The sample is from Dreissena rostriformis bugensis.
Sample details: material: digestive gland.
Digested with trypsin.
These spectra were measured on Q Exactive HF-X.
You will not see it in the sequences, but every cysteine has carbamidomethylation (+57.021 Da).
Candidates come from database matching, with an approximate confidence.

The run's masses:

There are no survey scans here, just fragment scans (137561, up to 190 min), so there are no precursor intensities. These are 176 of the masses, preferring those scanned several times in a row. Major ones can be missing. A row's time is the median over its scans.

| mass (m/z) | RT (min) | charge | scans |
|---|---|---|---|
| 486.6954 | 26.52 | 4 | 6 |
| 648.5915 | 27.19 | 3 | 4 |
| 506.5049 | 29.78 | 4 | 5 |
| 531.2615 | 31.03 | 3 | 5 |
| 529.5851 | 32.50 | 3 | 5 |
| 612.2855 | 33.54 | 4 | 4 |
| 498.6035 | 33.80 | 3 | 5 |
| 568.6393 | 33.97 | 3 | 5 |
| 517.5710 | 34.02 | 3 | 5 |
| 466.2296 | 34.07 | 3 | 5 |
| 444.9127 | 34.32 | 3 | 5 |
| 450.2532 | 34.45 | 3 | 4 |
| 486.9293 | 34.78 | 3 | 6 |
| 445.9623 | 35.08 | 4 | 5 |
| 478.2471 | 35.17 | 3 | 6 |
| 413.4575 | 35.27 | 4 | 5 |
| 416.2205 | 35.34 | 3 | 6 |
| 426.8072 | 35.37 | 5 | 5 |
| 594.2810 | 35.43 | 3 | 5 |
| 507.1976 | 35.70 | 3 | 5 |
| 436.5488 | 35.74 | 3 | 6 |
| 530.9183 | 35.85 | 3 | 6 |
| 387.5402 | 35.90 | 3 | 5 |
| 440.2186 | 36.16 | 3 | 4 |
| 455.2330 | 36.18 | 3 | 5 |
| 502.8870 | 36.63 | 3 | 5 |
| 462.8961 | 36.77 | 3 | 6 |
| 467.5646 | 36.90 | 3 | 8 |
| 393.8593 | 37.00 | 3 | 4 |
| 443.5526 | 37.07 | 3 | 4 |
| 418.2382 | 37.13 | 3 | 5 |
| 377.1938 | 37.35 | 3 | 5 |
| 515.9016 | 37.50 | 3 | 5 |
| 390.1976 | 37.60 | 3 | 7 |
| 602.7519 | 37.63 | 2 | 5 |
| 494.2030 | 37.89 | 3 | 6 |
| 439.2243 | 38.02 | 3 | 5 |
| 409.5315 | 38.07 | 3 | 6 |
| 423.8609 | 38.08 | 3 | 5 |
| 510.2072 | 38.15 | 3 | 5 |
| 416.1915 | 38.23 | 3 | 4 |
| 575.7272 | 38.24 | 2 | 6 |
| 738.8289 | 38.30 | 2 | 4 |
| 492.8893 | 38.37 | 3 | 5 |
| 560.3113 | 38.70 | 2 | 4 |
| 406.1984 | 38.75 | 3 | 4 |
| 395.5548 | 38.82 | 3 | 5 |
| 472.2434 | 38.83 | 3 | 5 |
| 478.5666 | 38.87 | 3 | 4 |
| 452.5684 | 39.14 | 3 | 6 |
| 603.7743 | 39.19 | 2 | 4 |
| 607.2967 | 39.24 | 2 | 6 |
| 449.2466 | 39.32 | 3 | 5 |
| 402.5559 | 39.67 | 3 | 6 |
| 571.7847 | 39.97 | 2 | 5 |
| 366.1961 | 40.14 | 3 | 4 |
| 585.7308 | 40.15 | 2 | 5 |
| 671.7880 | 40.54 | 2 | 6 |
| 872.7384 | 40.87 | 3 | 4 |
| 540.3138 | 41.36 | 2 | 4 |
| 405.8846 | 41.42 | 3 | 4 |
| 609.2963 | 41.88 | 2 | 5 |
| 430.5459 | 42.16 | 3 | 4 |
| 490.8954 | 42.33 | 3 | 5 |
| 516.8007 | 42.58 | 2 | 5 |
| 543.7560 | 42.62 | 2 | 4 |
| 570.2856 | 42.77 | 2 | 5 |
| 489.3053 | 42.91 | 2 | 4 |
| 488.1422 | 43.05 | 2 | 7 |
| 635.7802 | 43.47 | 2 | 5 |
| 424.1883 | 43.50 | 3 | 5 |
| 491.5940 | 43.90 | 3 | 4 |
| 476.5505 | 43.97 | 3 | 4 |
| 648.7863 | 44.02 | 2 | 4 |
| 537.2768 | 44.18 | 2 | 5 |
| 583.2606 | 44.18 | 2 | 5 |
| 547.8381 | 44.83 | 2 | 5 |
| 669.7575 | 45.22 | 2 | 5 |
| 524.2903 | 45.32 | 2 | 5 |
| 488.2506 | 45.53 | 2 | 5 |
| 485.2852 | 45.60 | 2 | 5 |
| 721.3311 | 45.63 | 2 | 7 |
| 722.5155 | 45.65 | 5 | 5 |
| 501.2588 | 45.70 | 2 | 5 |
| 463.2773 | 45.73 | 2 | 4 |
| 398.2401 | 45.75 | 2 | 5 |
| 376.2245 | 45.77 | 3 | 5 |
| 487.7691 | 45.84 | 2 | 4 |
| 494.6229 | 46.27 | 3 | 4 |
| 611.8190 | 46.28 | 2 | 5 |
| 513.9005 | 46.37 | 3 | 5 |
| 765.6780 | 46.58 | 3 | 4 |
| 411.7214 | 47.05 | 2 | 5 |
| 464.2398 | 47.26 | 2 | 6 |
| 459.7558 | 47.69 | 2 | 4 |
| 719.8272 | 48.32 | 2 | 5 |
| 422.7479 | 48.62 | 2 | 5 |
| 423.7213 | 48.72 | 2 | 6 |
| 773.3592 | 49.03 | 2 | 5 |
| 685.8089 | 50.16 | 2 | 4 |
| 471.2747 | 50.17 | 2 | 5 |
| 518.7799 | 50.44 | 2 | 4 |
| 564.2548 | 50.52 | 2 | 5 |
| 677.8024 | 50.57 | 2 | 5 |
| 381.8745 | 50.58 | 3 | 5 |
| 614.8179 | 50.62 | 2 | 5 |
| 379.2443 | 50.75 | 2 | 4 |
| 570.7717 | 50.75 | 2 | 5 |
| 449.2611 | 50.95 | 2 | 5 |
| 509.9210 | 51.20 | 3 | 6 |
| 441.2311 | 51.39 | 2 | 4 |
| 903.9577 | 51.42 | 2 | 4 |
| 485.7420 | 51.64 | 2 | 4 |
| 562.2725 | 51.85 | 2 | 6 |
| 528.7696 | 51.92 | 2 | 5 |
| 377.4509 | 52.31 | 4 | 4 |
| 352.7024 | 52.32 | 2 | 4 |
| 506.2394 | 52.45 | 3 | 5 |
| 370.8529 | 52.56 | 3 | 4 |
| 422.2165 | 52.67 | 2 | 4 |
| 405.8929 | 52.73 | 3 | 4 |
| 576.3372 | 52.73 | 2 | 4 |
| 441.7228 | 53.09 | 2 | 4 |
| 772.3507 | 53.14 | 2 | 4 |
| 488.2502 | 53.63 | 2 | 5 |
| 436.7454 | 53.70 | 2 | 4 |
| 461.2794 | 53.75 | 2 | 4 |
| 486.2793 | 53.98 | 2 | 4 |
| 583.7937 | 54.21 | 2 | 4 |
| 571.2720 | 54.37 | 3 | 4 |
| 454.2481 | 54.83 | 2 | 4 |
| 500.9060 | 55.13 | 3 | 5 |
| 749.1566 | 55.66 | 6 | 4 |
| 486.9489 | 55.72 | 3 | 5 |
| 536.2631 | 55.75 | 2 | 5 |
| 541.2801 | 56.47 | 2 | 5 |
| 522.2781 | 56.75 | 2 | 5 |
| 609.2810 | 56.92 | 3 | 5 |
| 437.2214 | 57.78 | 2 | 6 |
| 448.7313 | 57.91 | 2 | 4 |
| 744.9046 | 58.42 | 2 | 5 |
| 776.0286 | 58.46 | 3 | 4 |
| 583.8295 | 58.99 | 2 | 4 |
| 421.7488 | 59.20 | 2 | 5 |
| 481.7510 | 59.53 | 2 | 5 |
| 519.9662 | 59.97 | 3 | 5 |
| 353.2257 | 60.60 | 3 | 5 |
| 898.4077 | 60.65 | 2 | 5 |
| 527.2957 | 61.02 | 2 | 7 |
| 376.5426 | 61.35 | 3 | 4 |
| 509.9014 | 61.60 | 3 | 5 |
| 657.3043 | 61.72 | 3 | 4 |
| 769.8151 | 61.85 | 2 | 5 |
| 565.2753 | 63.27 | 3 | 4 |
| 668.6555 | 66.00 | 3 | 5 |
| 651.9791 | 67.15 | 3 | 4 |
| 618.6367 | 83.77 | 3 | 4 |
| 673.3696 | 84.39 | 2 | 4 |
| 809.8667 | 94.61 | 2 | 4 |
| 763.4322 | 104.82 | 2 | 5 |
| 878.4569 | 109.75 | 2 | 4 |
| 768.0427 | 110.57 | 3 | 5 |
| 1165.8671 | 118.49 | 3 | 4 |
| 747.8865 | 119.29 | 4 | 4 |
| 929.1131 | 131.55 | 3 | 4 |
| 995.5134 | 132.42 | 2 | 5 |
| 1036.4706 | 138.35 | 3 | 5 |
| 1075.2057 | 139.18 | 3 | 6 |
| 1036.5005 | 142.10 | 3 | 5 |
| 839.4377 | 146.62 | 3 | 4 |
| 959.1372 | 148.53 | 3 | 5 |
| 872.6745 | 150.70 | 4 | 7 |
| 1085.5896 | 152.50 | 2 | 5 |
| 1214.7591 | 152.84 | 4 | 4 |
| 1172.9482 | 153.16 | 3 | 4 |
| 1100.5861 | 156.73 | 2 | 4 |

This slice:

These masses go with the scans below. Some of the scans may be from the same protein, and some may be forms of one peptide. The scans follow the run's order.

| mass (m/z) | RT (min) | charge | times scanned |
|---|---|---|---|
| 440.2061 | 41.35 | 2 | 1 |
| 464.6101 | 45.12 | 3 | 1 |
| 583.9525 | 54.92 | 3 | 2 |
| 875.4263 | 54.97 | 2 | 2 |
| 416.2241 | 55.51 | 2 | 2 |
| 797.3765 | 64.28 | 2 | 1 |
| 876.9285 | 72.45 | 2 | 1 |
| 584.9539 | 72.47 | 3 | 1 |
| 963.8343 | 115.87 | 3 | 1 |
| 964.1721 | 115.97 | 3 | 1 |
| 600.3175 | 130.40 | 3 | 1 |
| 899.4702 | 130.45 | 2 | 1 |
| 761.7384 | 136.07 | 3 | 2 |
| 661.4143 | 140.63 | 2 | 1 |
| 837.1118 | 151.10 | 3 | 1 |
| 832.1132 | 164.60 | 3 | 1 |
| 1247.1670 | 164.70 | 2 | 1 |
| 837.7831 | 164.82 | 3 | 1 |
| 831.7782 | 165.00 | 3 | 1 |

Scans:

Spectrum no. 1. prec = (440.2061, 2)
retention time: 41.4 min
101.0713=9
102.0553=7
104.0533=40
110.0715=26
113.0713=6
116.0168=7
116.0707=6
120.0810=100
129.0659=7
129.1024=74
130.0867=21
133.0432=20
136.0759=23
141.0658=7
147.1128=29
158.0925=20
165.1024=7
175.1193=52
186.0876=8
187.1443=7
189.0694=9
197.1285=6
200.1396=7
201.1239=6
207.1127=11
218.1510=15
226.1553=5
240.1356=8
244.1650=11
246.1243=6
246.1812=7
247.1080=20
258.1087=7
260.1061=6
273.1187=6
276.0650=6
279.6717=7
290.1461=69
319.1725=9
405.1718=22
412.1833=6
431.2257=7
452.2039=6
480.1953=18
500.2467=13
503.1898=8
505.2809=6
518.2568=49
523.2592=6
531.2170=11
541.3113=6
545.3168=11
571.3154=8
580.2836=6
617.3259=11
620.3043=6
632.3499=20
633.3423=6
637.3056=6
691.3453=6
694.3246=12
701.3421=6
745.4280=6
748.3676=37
Best hit: MGADCVVK 99%
Annotation:
104.0533  imm. M
129.1024  y1-H2O
130.0867  y1-NH3
133.0432  imm. C(cam)
147.1128  y1
189.0694  b2
246.1812  y2
260.1061  b3
505.2809  y4
620.3043  y5
691.3453  y6
748.3676  y7

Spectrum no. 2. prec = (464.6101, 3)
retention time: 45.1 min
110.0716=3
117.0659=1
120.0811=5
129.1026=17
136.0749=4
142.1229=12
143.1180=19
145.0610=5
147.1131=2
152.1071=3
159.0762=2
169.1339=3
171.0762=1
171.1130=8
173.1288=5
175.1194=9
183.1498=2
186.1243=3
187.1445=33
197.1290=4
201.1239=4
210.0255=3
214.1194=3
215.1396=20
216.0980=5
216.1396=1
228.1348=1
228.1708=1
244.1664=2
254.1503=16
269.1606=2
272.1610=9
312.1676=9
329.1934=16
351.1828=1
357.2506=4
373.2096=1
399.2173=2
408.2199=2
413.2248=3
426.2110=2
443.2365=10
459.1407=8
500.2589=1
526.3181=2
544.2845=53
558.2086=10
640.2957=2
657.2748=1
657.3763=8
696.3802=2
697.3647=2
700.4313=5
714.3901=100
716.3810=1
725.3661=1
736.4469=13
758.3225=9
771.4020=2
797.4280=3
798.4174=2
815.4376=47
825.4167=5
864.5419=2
Best hit: SGAVNVKPLITHR 75%
Annotation:
110.0716  imm. H
117.0659  a2
145.0610  b2
175.1194  y1
216.0980  b3
413.2248  y3
736.4469  y6
864.5419  y7

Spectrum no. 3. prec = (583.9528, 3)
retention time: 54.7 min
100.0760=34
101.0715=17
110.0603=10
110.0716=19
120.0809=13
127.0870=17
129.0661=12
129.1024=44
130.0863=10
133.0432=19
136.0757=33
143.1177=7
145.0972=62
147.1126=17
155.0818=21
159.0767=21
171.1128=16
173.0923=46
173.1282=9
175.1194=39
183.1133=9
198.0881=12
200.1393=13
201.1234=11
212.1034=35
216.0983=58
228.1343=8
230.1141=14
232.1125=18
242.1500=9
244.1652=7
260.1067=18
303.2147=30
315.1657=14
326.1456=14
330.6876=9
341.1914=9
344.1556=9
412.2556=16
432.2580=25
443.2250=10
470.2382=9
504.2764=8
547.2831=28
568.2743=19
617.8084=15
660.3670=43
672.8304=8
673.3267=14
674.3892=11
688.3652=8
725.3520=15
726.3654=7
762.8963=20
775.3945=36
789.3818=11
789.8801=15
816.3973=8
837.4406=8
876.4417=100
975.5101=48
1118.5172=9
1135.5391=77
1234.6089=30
Best hit: ATGASQVCVTDIDEKR 99%
Annotation:
101.0715  imm. Q
129.0661  internal-GA
133.0432  imm. C(cam)
145.0972  a2
155.0818  b2-H2O
159.0767  internal-TG
173.0923  b2
173.1282  internal-VT-CO
175.1194  y1
183.1133  internal-VT-H2O
198.0881  internal-SQ-H2O
200.1393  internal-QV-CO
201.1234  internal-VT
212.1034  b3-H2O
216.0983  internal-SQ
228.1343  internal-QV
230.1141  b3
232.1125  internal-VC-CO
260.1067  internal-VC
303.2147  y2
315.1657  internal-SQV
330.6876  y5++
344.1556  internal-GASQ
432.2580  y3
547.2831  y4
568.2743  y9++
617.8084  y10++
660.3670  y5
672.8304  y11-H2O++
673.3267  y11-NH3++
725.3520  y12++
775.3945  y6
789.3818  y14++
789.8801  y14++ 13C
876.4417  y7
975.5101  y8
1118.5172  y9-NH3
1135.5391  y9
1234.6089  y10

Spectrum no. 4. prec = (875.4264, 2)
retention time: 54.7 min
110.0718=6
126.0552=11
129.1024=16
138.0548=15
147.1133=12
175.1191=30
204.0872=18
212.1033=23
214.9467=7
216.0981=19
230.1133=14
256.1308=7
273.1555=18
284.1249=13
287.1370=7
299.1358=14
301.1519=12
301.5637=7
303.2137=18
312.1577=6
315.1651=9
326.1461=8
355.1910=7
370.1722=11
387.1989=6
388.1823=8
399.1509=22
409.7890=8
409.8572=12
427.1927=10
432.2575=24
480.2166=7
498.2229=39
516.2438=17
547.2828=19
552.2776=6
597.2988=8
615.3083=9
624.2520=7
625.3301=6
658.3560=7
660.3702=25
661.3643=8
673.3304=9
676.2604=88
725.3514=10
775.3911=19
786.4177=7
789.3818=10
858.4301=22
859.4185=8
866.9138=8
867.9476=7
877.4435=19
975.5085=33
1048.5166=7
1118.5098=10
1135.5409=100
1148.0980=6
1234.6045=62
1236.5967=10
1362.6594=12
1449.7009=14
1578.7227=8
Same neutral mass as scan 3, in a different charge state and at about the same time. The peaks in common include scan 3's y4, y5, y6, y8, y9, y10, y12++ and y14++.
Best hit: ATGASQVCVTDIDEKR 99%
Annotation:
175.1191  y1
212.1033  b3-H2O
216.0981  internal-SQ
230.1133  b3
273.1555  a4
287.1370  internal-ASQ
301.1519  b4
303.2137  y2
315.1651  internal-SQV
370.1722  b5-H2O
388.1823  b5
432.2575  y3
516.2438  b6
547.2828  y4
597.2988  b7-H2O
615.3083  b7
660.3702  y5
673.3304  y11-NH3++
725.3514  y12++
775.3911  y6
789.3818  y14++
858.4301  y7-H2O
859.4185  y7-NH3
866.9138  precursor-NH3++
975.5085  y8
1118.5098  y9-NH3
1135.5409  y9
1234.6045  y10
1362.6594  y11
1449.7009  y12

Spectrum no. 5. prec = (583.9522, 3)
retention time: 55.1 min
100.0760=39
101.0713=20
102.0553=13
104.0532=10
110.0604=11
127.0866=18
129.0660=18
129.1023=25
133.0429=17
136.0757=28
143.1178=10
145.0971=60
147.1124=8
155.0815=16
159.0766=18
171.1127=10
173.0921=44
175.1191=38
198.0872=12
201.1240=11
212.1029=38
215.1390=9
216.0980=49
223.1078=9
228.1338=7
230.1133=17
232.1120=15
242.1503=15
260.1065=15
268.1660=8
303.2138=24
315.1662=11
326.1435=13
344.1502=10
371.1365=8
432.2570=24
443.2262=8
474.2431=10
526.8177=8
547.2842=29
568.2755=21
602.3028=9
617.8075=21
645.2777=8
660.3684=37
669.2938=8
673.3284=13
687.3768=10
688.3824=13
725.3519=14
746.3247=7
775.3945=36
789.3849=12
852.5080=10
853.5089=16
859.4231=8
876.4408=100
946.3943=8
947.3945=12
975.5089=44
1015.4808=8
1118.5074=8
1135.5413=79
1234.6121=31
The same precursor as scan 3 and at about the same time. The peaks in common include scan 3's y7, y8, y9, y9++, y10, y10++, y12++ and y14++.
Best hit: ATGASQVCVTDIDEKR 99%
Annotation:
101.0713  imm. Q
102.0553  imm. E
129.0660  internal-GA
133.0429  imm. C(cam)
145.0971  a2
155.0815  b2-H2O
159.0766  internal-TG
173.0921  b2
175.1191  y1
198.0872  internal-SQ-H2O
201.1240  internal-VT
212.1029  b3-H2O
216.0980  internal-SQ
228.1338  internal-QV
230.1133  b3
232.1120  internal-VC-CO
260.1065  internal-VC
303.2138  y2
315.1662  internal-SQV
432.2570  y3
547.2842  y4
568.2755  y9++
617.8075  y10++
660.3684  y5
673.3284  y11-NH3++
725.3519  y12++
775.3945  y6
789.3849  y14++
859.4231  y7-NH3
876.4408  y7
975.5089  y8
1118.5074  y9-NH3
1135.5413  y9
1234.6121  y10

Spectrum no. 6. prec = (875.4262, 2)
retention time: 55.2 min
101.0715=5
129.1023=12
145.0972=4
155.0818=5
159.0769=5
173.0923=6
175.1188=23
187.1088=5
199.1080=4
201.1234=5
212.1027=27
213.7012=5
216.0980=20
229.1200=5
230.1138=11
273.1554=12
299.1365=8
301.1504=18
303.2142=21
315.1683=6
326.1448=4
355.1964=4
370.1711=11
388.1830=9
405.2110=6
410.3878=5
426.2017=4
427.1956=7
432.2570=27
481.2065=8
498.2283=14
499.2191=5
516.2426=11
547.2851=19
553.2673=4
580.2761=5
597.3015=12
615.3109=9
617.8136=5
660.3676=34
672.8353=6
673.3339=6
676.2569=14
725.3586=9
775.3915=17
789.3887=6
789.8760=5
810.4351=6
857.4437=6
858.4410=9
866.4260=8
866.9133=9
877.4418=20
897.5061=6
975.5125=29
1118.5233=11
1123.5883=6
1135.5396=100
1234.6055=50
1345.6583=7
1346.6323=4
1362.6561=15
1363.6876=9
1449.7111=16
The same precursor as scan 4 and at about the same time. Shared peaks include that scan's y6, y8, y9, y10, y11, y12, y12++ and y14++.
Best hit: ATGASQVCVTDIDEKR 99%
Annotation:
101.0715  imm. Q
145.0972  a2
155.0818  b2-H2O
159.0769  internal-TG
173.0923  b2
175.1188  y1
201.1234  internal-VT
212.1027  b3-H2O
216.0980  internal-SQ
229.1200  internal-DI
230.1138  b3
273.1554  a4
301.1504  b4
303.2142  y2
315.1683  internal-SQV
370.1711  b5-H2O
388.1830  b5
432.2570  y3
498.2283  b6-H2O
499.2191  b6-NH3
516.2426  b6
547.2851  y4
597.3015  b7-H2O
615.3109  b7
617.8136  y10++
660.3676  y5
672.8353  y11-H2O++
673.3339  y11-NH3++
725.3586  y12++
775.3915  y6
789.3887  y14++
858.4410  y7-H2O
866.4260  precursor-H2O++
866.9133  precursor-NH3++
975.5125  y8
1118.5233  y9-NH3
1135.5396  y9
1234.6055  y10
1345.6583  y11-NH3
1362.6561  y11
1449.7111  y12

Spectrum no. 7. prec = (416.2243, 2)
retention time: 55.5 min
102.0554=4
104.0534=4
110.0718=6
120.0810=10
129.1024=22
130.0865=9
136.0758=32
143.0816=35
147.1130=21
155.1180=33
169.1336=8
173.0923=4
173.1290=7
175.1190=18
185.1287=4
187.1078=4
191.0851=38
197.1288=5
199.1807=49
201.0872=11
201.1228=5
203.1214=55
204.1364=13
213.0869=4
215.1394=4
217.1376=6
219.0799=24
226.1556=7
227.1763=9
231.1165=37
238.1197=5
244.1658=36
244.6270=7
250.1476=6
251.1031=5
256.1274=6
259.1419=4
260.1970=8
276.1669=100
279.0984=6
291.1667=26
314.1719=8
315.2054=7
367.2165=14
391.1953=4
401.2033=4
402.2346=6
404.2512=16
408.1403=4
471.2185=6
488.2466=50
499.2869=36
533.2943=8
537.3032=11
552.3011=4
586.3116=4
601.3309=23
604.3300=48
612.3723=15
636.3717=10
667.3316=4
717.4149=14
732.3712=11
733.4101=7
Best hit: VMIPDTR 98%
Annotation:
104.0534  imm. M
175.1190  y1
203.1214  a2
231.1165  b2
244.6270  y4++
259.1419  y2-NH3
276.1669  y2
391.1953  y3
471.2185  y4-NH3
488.2466  y4
601.3309  y5
732.3712  y6

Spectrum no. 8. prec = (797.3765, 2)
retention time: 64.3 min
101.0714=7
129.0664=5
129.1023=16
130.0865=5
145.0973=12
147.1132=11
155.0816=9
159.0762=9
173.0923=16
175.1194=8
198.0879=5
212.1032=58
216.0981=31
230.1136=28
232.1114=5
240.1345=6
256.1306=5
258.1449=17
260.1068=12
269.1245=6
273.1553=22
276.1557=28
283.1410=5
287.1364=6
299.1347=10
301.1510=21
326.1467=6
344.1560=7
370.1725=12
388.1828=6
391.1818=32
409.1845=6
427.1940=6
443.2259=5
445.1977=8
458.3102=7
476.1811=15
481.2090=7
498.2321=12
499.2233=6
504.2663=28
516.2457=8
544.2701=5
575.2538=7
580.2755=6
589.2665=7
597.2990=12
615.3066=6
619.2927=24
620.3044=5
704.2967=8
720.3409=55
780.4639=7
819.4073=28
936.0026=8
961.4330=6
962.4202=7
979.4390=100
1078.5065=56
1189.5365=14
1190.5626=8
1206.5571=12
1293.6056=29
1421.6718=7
Relative to scan 5, this peptide measures about 156.10 Da lighter. Shared peaks include that scan's b2 and b3. Moved by the same mass: that scan's y2 to 147.1132 (y1 here), y3 to 276.1557 (y2 here), y4 to 391.1818 (y3 here), y5 to 504.2663 (y4 here), y6 to 619.2927 (y5 here).
Best hit: ATGASQVCVTDIDEK 99%
Annotation:
101.0714  imm. Q
129.0664  internal-GA
129.1023  y1-H2O
130.0865  y1-NH3
145.0973  a2
147.1132  y1
155.0816  b2-H2O
159.0762  internal-TG
173.0923  b2
198.0879  internal-SQ-H2O
212.1032  b3-H2O
216.0981  internal-SQ
230.1136  b3
232.1114  internal-VC-CO
258.1449  y2-H2O
260.1068  internal-VC
269.1245  internal-ASQ-H2O
273.1553  a4
276.1557  y2
283.1410  b4-H2O
287.1364  internal-ASQ
301.1510  b4
344.1560  internal-GASQ
370.1725  b5-H2O
388.1828  b5
391.1818  y3
476.1811  internal-CVTD
498.2321  b6-H2O
504.2663  y4
516.2457  b6
597.2990  b7-H2O
615.3066  b7
619.2927  y5
720.3409  y6
819.4073  y7
961.4330  y8-H2O
962.4202  y8-NH3
979.4390  y8
1078.5065  y9
1189.5365  y10-NH3
1206.5571  y10
1293.6056  y11

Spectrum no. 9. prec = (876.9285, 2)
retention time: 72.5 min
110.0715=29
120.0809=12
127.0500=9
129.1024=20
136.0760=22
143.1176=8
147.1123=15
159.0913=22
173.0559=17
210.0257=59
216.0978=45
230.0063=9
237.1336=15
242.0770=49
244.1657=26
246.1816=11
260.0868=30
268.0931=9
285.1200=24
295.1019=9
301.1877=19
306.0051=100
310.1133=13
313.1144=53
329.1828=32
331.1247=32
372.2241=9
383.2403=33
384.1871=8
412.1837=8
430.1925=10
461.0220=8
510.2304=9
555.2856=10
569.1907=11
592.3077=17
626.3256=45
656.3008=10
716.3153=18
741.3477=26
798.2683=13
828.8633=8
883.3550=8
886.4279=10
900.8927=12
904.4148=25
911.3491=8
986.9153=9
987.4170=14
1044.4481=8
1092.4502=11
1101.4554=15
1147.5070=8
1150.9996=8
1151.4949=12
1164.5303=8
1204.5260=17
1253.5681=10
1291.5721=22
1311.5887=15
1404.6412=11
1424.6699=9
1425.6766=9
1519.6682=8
Best hit: SQLIFYDRDDQAGPK 99%
Annotation:
120.0809  imm. F
129.1024  y1-H2O
136.0760  imm. Y
147.1123  y1
216.0978  b2
244.1657  y2
301.1877  y3
329.1828  b3
372.2241  y4
656.3008  y11++
886.4279  y8
1147.5070  y10-NH3
1164.5303  y10
1253.5681  b10
1311.5887  y11
1424.6699  y12
1425.6766  y12 13C
Looks chimeric with: GDSAVNDGDSGHDLSGGWYDAGDHVK, charge 3, m/z 877.70; its peaks: b2 173.0559, y2 246.1816, b3 260.0868, b4 331.1247, y3 383.2403, b5 430.1925, y5 555.2856, y6 626.3256, y7 741.3477, y8 904.4148, y12 1291.5721

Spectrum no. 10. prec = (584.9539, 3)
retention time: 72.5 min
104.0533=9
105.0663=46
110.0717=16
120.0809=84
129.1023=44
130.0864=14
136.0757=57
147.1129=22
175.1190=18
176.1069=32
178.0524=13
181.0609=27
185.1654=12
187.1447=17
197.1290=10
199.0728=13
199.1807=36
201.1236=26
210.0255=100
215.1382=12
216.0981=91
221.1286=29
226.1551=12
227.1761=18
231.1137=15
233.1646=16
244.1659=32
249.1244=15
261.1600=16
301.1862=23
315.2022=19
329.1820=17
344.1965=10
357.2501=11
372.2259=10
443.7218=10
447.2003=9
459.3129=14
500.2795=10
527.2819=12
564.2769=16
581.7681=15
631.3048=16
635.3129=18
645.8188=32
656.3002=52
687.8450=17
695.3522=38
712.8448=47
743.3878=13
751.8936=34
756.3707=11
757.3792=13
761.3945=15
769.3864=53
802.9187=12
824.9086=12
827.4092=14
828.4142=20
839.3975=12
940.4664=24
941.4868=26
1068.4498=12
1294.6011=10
The same neutral mass as scan 9, in a different charge state and at about the same time. Shared peaks include that scan's b2, b3, y1, y2, y3, y4 and y11++.
Best hit: SQLIFYDRDDQAGPK 99%
Annotation:
120.0809  imm. F
129.1023  y1-H2O
130.0864  y1-NH3
136.0757  imm. Y
147.1129  y1
199.0728  b2-NH3
216.0981  b2
226.1551  y2-H2O
244.1659  y2
301.1862  y3
329.1820  b3
372.2259  y4
443.7218  y8++
500.2795  y5
656.3002  y11++
712.8448  y12++
769.3864  y13++
824.9086  y14-NH3++

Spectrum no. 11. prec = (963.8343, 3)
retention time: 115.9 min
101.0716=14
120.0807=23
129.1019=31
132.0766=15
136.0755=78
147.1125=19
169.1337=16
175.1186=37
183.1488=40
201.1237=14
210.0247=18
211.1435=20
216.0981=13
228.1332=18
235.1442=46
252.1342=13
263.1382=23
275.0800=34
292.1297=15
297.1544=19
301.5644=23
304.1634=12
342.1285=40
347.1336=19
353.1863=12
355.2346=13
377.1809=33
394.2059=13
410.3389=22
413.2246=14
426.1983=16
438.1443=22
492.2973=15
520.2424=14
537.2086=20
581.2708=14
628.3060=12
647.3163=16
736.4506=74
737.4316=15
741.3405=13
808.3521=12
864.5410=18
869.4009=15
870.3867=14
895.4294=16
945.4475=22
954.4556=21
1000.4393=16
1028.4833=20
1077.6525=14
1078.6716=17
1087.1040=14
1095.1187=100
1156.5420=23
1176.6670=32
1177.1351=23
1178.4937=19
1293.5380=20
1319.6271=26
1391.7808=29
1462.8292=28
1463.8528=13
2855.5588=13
Best hit: YVNCYPTALNMVASGAVNVKPLITHR at M+1 90%
Annotation:
136.0755  imm. Y
175.1186  y1
216.0981  internal-ASG
228.1332  internal-GAV
235.1442  a2
263.1382  b2
377.1809  b3
413.2246  y3
438.1443  internal-NCY
537.2086  b4
736.4506  y6
864.5410  y7
1077.6525  y9
1095.1187  y21++
1462.8292  y14

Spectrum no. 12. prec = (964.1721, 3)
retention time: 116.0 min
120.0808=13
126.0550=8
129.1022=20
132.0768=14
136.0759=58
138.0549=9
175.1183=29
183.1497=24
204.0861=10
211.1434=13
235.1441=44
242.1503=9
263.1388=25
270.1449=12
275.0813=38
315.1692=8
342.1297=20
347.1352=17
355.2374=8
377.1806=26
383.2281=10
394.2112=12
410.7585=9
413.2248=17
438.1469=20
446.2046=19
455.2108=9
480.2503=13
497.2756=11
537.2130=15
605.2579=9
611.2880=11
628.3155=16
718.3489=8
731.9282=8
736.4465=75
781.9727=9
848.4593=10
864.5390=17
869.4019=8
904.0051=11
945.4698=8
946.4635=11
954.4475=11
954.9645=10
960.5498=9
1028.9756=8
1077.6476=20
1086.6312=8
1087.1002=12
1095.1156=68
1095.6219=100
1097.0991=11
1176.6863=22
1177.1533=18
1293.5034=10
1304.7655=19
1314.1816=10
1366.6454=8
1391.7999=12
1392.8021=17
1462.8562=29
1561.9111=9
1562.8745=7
Best hit: YVNCYPTALNMVASGAVNVKPLITHR at M+2 99%
Annotation:
136.0759  imm. Y
175.1183  y1
183.1497  internal-PL-CO
211.1434  internal-PL
235.1441  a2
263.1388  b2
270.1449  internal-PTA
275.0813  internal-NC
377.1806  b3
383.2281  internal-PTAL
413.2248  y3
438.1469  internal-NCY
537.2130  b4
628.3155  internal-PTALNM
731.9282  y14++
736.4465  y6
864.5390  y7
904.0051  y17++
960.5498  y18++
1077.6476  y9
1095.1156  y21++
1095.6219  y21++ 13C
1304.7655  y12
1391.7999  y13
1392.8021  y13 13C
1462.8562  y14
1561.9111  y15

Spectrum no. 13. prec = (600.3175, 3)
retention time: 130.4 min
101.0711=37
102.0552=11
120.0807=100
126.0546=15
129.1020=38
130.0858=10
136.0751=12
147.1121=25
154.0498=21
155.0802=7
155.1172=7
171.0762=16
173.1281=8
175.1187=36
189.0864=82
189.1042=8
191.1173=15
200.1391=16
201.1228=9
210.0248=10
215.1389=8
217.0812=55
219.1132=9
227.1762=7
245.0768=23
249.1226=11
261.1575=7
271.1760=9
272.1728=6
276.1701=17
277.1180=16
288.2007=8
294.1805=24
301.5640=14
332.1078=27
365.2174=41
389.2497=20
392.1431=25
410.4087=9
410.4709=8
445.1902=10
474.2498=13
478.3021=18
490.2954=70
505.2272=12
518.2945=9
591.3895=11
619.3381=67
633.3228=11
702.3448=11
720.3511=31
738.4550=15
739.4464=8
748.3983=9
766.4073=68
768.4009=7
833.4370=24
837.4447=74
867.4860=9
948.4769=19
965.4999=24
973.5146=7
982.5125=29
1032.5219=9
Best hit: FKLEDSIQAFETTLR at M+1 99%
Annotation:
101.0711  imm. Q
102.0552  imm. E
120.0807  imm. F
173.1281  internal-SI-CO
175.1187  y1
191.1173  internal-AF-CO
201.1228  internal-SI
215.1389  internal-TL
217.0812  internal-ED-CO
219.1132  internal-AF
245.0768  internal-ED
249.1226  internal-FE-CO
271.1760  y2-NH3
276.1701  b2
277.1180  internal-FE
288.2007  y2
332.1078  internal-EDS
389.2497  b3
445.1902  internal-LEDS
474.2498  y8-H2O++
490.2954  y4
518.2945  b4
619.3381  y5
633.3228  b5
702.3448  b6-H2O
720.3511  b6
748.3983  y6-H2O
766.4073  y6
833.4370  b7
837.4447  y7
948.4769  y8-NH3
965.4999  y8
1032.5219  b9

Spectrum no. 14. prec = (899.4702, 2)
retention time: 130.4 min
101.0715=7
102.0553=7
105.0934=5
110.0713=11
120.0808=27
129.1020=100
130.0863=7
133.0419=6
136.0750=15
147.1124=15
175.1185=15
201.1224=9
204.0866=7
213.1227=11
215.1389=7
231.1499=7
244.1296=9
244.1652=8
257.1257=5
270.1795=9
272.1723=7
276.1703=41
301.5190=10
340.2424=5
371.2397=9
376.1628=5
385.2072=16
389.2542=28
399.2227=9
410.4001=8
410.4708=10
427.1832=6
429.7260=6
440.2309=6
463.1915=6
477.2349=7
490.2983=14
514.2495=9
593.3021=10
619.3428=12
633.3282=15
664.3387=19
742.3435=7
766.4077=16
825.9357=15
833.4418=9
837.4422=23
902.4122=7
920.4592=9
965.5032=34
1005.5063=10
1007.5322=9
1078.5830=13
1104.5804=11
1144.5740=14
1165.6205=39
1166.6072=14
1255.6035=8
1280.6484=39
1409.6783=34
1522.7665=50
Best hit: FKLEDSIQAFETTLR 99%
Annotation:
101.0715  imm. Q
102.0553  imm. E
120.0808  imm. F
175.1185  y1
201.1224  internal-SI
215.1389  internal-TL
276.1703  b2
371.2397  b3-H2O
389.2542  b3
490.2983  y4
619.3428  y5
633.3282  b5
766.4077  y6
825.9357  y14++
833.4418  b7
837.4422  y7
965.5032  y8
1078.5830  y9
1165.6205  y10
1280.6484  y11
1409.6783  b12
1522.7665  y13

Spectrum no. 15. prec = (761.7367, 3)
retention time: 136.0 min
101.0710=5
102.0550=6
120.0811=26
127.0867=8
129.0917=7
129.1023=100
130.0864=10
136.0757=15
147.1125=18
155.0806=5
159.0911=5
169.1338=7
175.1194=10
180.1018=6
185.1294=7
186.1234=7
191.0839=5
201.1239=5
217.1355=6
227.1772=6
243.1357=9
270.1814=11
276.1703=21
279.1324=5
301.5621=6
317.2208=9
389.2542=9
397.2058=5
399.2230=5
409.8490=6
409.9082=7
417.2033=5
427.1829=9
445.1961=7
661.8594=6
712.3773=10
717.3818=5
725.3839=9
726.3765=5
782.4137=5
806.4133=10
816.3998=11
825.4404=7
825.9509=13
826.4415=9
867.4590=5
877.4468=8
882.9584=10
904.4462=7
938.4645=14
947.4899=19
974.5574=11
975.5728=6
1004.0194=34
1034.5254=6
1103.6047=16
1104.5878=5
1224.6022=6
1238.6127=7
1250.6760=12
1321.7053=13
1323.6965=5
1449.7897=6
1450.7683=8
Best hit: FKLEDSIQAFETTLRGEGIK at M+1 99%
Annotation:
101.0710  imm. Q
102.0550  imm. E
120.0811  imm. F
129.1023  y1-H2O
130.0864  y1-NH3
147.1125  y1
186.1234  b3-H2O++
201.1239  internal-SI
243.1357  y5-H2O++
276.1703  b2
317.2208  y3
389.2542  b3
712.3773  y19+++
725.3839  y13++
816.3998  b7-NH3
825.4404  y15++
882.9584  y16++
938.4645  y17-H2O++
947.4899  y17++
974.5574  y9
1004.0194  y18++
1103.6047  y10
1250.6760  y11
1321.7053  y12
1449.7897  y13

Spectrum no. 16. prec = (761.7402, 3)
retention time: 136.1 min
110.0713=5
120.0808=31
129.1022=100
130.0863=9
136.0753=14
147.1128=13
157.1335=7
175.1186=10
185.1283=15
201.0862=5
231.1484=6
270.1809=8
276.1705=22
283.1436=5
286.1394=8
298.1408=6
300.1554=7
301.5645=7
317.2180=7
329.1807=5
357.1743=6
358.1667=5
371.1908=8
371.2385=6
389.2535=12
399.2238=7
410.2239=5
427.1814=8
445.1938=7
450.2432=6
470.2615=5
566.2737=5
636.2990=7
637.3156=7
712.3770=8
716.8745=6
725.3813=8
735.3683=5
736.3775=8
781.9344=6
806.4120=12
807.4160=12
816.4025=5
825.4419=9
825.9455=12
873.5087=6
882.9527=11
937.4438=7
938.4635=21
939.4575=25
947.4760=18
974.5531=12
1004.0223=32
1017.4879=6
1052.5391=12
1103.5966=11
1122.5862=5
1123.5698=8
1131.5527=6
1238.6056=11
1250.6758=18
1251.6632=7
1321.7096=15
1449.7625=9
Best hit: FKLEDSIQAFETTLRGEGIK at M+1 99%
Annotation:
120.0808  imm. F
129.1022  y1-H2O
130.0863  y1-NH3
147.1128  y1
276.1705  b2
300.1554  internal-EGI
317.2180  y3
329.1807  internal-SIQ
357.1743  internal-GEGI
371.2385  b3-H2O
389.2535  b3
445.1938  internal-LEDS
712.3770  y19+++
716.8745  y13-NH3++
725.3813  y13++
781.9344  y14++
816.4025  b7-NH3
825.4419  y15++
825.9455  y15++ 13C
873.5087  y8
882.9527  y16++
938.4635  y17-H2O++
947.4760  y17++
974.5531  y9
1004.0223  y18++
1103.5966  y10
1250.6758  y11
1321.7096  y12
1449.7625  y13

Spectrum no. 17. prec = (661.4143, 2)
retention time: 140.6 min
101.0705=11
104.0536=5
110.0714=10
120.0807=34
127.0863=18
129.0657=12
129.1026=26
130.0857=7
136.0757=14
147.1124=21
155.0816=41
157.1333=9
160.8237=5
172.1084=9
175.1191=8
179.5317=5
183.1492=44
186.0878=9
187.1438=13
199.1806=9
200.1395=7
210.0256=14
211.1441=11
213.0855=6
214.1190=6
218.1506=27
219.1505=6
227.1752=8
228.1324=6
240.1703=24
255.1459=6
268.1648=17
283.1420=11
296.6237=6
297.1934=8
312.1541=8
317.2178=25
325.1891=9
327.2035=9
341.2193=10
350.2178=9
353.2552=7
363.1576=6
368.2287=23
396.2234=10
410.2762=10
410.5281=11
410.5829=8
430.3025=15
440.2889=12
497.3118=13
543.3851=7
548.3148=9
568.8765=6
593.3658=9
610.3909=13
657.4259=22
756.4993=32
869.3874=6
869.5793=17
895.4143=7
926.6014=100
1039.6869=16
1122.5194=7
Best hit: GAGPIGLVNLLVAK 99%
Annotation:
101.0705  a2
129.0657  b2
129.1026  y1-H2O
130.0857  y1-NH3
147.1124  y1
186.0878  b3
200.1395  y2-H2O
218.1506  y2
255.1459  a4
268.1648  internal-GPI
283.1420  b4
317.2178  y3
325.1891  internal-GPIG
327.2035  internal-LVN
341.2193  internal-NLL
368.2287  a5
396.2234  b5
430.3025  y4
440.2889  internal-LVNL
543.3851  y5
548.3148  b7-H2O
568.8765  y11++
657.4259  y6
756.4993  y7
869.5793  y8
926.6014  y9
1039.6869  y10

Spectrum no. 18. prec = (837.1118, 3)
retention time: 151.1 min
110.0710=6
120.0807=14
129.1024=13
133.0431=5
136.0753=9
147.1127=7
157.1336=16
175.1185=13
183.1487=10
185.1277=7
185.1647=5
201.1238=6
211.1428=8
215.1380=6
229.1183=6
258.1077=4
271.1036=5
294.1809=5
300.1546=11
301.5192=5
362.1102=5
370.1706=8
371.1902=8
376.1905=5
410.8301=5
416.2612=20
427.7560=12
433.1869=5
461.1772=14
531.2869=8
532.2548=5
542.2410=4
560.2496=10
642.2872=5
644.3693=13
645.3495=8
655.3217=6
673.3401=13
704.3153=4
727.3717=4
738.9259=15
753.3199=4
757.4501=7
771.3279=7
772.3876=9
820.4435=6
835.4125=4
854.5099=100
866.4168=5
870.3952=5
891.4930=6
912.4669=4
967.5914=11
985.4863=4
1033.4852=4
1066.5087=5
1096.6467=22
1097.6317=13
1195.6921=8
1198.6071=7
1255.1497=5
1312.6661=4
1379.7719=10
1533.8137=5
Best hit: SGGCVVLVGM[Oxidation]GPPSVELPIIDAAVR 99%
Annotation:
133.0431  imm. C(cam)
175.1185  y1
183.1487  internal-LP-CO
201.1238  internal-VE-CO
211.1428  internal-LP
229.1183  internal-VE
258.1077  internal-DAA
300.1546  internal-IDA
362.1102  b4
371.1902  internal-IDAA
416.2612  y4
427.7560  y8++
433.1869  a5
461.1772  b5
531.2869  y5
532.2548  a6
542.2410  b6-H2O
560.2496  b6
644.3693  y6
655.3217  b7-H2O
673.3401  b7
738.9259  y14++
757.4501  y7
772.3876  b8
854.5099  y8
967.5914  y9
1033.4852  b11
1096.6467  y10
1195.6921  y11
1255.1497  precursor++
1379.7719  y13

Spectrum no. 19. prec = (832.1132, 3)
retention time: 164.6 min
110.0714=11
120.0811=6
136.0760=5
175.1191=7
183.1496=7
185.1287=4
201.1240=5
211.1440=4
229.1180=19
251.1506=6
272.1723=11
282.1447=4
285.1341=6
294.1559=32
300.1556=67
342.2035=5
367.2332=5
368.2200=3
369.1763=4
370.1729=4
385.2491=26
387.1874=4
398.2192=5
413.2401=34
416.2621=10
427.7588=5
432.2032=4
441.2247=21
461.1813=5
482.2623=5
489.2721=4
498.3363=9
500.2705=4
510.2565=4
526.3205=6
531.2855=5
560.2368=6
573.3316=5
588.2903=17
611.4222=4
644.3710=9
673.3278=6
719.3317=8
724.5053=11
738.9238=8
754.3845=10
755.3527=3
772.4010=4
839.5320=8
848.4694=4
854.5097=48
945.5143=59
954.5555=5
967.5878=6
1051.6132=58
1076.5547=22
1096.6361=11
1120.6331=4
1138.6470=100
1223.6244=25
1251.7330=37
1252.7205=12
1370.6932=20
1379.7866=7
Best hit: SGGCVVLVGMGPPSVELPIIDAAVR at M+1 99%
Annotation:
175.1191  y1
416.2621  y4
427.7588  y8++
461.1813  b5
531.2855  y5
644.3710  y6
673.3278  b7
738.9238  y14++
754.3845  b8-H2O
772.4010  b8
854.5097  y8
967.5878  y9
1096.6361  y10
1379.7866  y13

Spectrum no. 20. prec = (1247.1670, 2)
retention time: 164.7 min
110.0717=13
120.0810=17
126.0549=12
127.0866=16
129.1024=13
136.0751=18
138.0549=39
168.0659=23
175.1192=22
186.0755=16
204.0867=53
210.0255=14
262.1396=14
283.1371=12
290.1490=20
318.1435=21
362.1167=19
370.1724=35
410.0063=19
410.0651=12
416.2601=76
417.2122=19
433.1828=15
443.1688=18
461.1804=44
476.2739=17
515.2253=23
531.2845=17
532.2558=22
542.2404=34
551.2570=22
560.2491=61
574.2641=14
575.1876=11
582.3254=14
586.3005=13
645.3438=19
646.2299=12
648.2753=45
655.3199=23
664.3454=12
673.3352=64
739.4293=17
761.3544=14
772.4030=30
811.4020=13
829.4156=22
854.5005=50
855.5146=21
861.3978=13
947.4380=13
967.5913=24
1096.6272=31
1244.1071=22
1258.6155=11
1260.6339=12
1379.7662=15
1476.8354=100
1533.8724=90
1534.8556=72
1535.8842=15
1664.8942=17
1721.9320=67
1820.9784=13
Relative to scan 18, the neutral mass is about 15.99 Da lighter. Recurring here: scan 18's b8, y1, y4, y5, y8, y9, y10 and y13.
Best hit: SGGCVVLVGMGPPSVELPIIDAAVR 99%
Annotation:
175.1192  y1
362.1167  b4
416.2601  y4
433.1828  a5
443.1688  b5-H2O
461.1804  b5
531.2845  y5
532.2558  a6
542.2404  b6-H2O
560.2491  b6
655.3199  b7-H2O
673.3352  b7
772.4030  b8
811.4020  b9-H2O
829.4156  b9
854.5005  y8
967.5913  y9
1096.6272  y10
1379.7662  y13
1476.8354  y14
1533.8724  y15
1664.8942  y16
1721.9320  y17
1820.9784  y18

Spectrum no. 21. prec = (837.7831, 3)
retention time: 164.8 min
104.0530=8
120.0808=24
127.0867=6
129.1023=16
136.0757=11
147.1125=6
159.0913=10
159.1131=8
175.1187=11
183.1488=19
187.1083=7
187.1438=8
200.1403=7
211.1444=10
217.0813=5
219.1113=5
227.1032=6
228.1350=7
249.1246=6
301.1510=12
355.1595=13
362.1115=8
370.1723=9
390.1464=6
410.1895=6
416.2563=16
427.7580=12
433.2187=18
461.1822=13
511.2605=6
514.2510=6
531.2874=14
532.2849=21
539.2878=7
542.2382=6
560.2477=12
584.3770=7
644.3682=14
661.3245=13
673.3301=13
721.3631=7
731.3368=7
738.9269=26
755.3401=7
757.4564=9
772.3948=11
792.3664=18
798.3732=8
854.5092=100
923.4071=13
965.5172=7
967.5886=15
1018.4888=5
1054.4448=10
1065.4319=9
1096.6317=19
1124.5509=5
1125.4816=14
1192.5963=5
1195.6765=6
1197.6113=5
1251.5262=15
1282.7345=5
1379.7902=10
Best hit: SGGCVVLVGM[Oxidation]GPPSVELPIIDAAVR at M+2 98%
Annotation:
104.0530  imm. M
159.1131  internal-SV-CO
175.1187  y1
183.1488  internal-LP-CO
187.1083  internal-SV
211.1444  internal-LP
362.1115  b4
416.2563  y4
427.7580  y8++
461.1822  b5
531.2874  y5
542.2382  b6-H2O
560.2477  b6
644.3682  y6
673.3301  b7
738.9269  y14++
757.4564  y7
772.3948  b8
854.5092  y8
967.5886  y9
1096.6317  y10
1282.7345  y12
1379.7902  y13

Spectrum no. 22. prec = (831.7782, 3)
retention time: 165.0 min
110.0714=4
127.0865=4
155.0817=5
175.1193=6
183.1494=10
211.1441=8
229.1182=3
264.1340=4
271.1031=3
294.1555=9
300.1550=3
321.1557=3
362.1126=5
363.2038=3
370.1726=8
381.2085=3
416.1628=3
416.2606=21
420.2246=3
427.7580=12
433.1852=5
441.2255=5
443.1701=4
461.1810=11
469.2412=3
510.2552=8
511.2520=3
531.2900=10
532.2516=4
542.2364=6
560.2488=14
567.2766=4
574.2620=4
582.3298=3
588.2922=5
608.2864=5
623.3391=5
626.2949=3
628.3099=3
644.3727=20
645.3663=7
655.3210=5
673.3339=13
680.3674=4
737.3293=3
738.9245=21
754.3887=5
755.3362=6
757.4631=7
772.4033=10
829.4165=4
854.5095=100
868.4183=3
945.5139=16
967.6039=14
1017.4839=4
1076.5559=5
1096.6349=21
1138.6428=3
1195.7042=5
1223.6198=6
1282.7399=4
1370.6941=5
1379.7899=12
Same neutral mass as scan 20, at another charge and at about the same time. Recurring here: that scan's b8, b9, y1, y4, y5, y8, y10 and y13.
Best hit: SGGCVVLVGMGPPSVELPIIDAAVR 99%
Annotation:
127.0865  internal-GP-CO
155.0817  internal-GP
175.1193  y1
183.1494  internal-LP-CO
211.1441  internal-LP
229.1182  internal-VE
300.1550  internal-IDA
362.1126  b4
416.2606  y4
427.7580  y8++
433.1852  a5
443.1701  b5-H2O
461.1810  b5
510.2552  internal-PPSVE
531.2900  y5
532.2516  a6
542.2364  b6-H2O
560.2488  b6
623.3391  internal-PPSVEL
644.3727  y6
655.3210  b7-H2O
673.3339  b7
738.9245  y14++
754.3887  b8-H2O
757.4631  y7
772.4033  b8
829.4165  b9
854.5095  y8
1017.4839  b11
1096.6349  y10
1195.7042  y11
1282.7399  y12
1379.7899  y13

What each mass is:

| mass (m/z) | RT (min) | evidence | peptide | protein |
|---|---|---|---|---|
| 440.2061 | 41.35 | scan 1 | MGADCVVK | Sorbitol dehydrogenase (A0A9D4KHG1) |
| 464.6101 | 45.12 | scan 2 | SGAVNVKPLITHR (uncertain) | Sorbitol dehydrogenase (A0A9D4KHG1), if the peptide is right |
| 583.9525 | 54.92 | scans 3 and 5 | ATGASQVCVTDIDEKR | Sorbitol dehydrogenase (A0A9D4KHG1) |
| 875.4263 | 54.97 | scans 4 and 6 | ATGASQVCVTDIDEKR | Sorbitol dehydrogenase (A0A9D4KHG1) |
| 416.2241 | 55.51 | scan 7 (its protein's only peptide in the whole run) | VMIPDTR | Tubulin-specific chaperone A (A0A9D4QQB4) (rests on one peptide) |
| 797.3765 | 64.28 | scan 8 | ATGASQVCVTDIDEK | Sorbitol dehydrogenase (A0A9D4KHG1) |
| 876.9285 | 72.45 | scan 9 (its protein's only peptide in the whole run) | SQLIFYDRDDQAGPK | CYTH domain-containing protein (A0A9D4ND13) (rests on one peptide) |
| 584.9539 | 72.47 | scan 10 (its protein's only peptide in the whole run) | SQLIFYDRDDQAGPK | CYTH domain-containing protein (A0A9D4ND13) (rests on one peptide) |
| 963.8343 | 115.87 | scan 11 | YVNCYPTALNMVASGAVNVKPLITHR at M+1 | Sorbitol dehydrogenase (A0A9D4KHG1) |
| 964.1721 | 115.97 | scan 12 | YVNCYPTALNMVASGAVNVKPLITHR at M+2 | Sorbitol dehydrogenase (A0A9D4KHG1) |
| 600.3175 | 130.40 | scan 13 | FKLEDSIQAFETTLR at M+1 | Sorbitol dehydrogenase (A0A9D4KHG1) |
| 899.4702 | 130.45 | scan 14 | FKLEDSIQAFETTLR | Sorbitol dehydrogenase (A0A9D4KHG1) |
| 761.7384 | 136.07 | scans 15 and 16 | FKLEDSIQAFETTLRGEGIK at M+1 | Sorbitol dehydrogenase (A0A9D4KHG1) |
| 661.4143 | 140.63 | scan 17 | GAGPIGLVNLLVAK | Sorbitol dehydrogenase (A0A9D4KHG1) |
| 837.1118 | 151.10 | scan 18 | SGGCVVLVGM[Oxidation]GPPSVELPIIDAAVR | Sorbitol dehydrogenase (A0A9D4KHG1) |
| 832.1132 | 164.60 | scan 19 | SGGCVVLVGMGPPSVELPIIDAAVR at M+1 | Sorbitol dehydrogenase (A0A9D4KHG1) |
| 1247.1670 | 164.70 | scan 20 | SGGCVVLVGMGPPSVELPIIDAAVR | Sorbitol dehydrogenase (A0A9D4KHG1) |
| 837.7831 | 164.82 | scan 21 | SGGCVVLVGM[Oxidation]GPPSVELPIIDAAVR at M+2 | Sorbitol dehydrogenase (A0A9D4KHG1) |
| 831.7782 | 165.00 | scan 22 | SGGCVVLVGMGPPSVELPIIDAAVR | Sorbitol dehydrogenase (A0A9D4KHG1) |

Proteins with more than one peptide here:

- Scans 1, 3, 4, 5, 6, 8, 11, 12, 13, 14, 15, 16, 17, 18, 19, 20, 21 and 22: 8 peptides of Sorbitol dehydrogenase (DPMN_113037, A0A9D4KHG1, Dreissena polymorpha). These scans cover residues 176-205, 212-219, 262-286 and 296-341 of its 348 residues. Scan 2 may belong here too.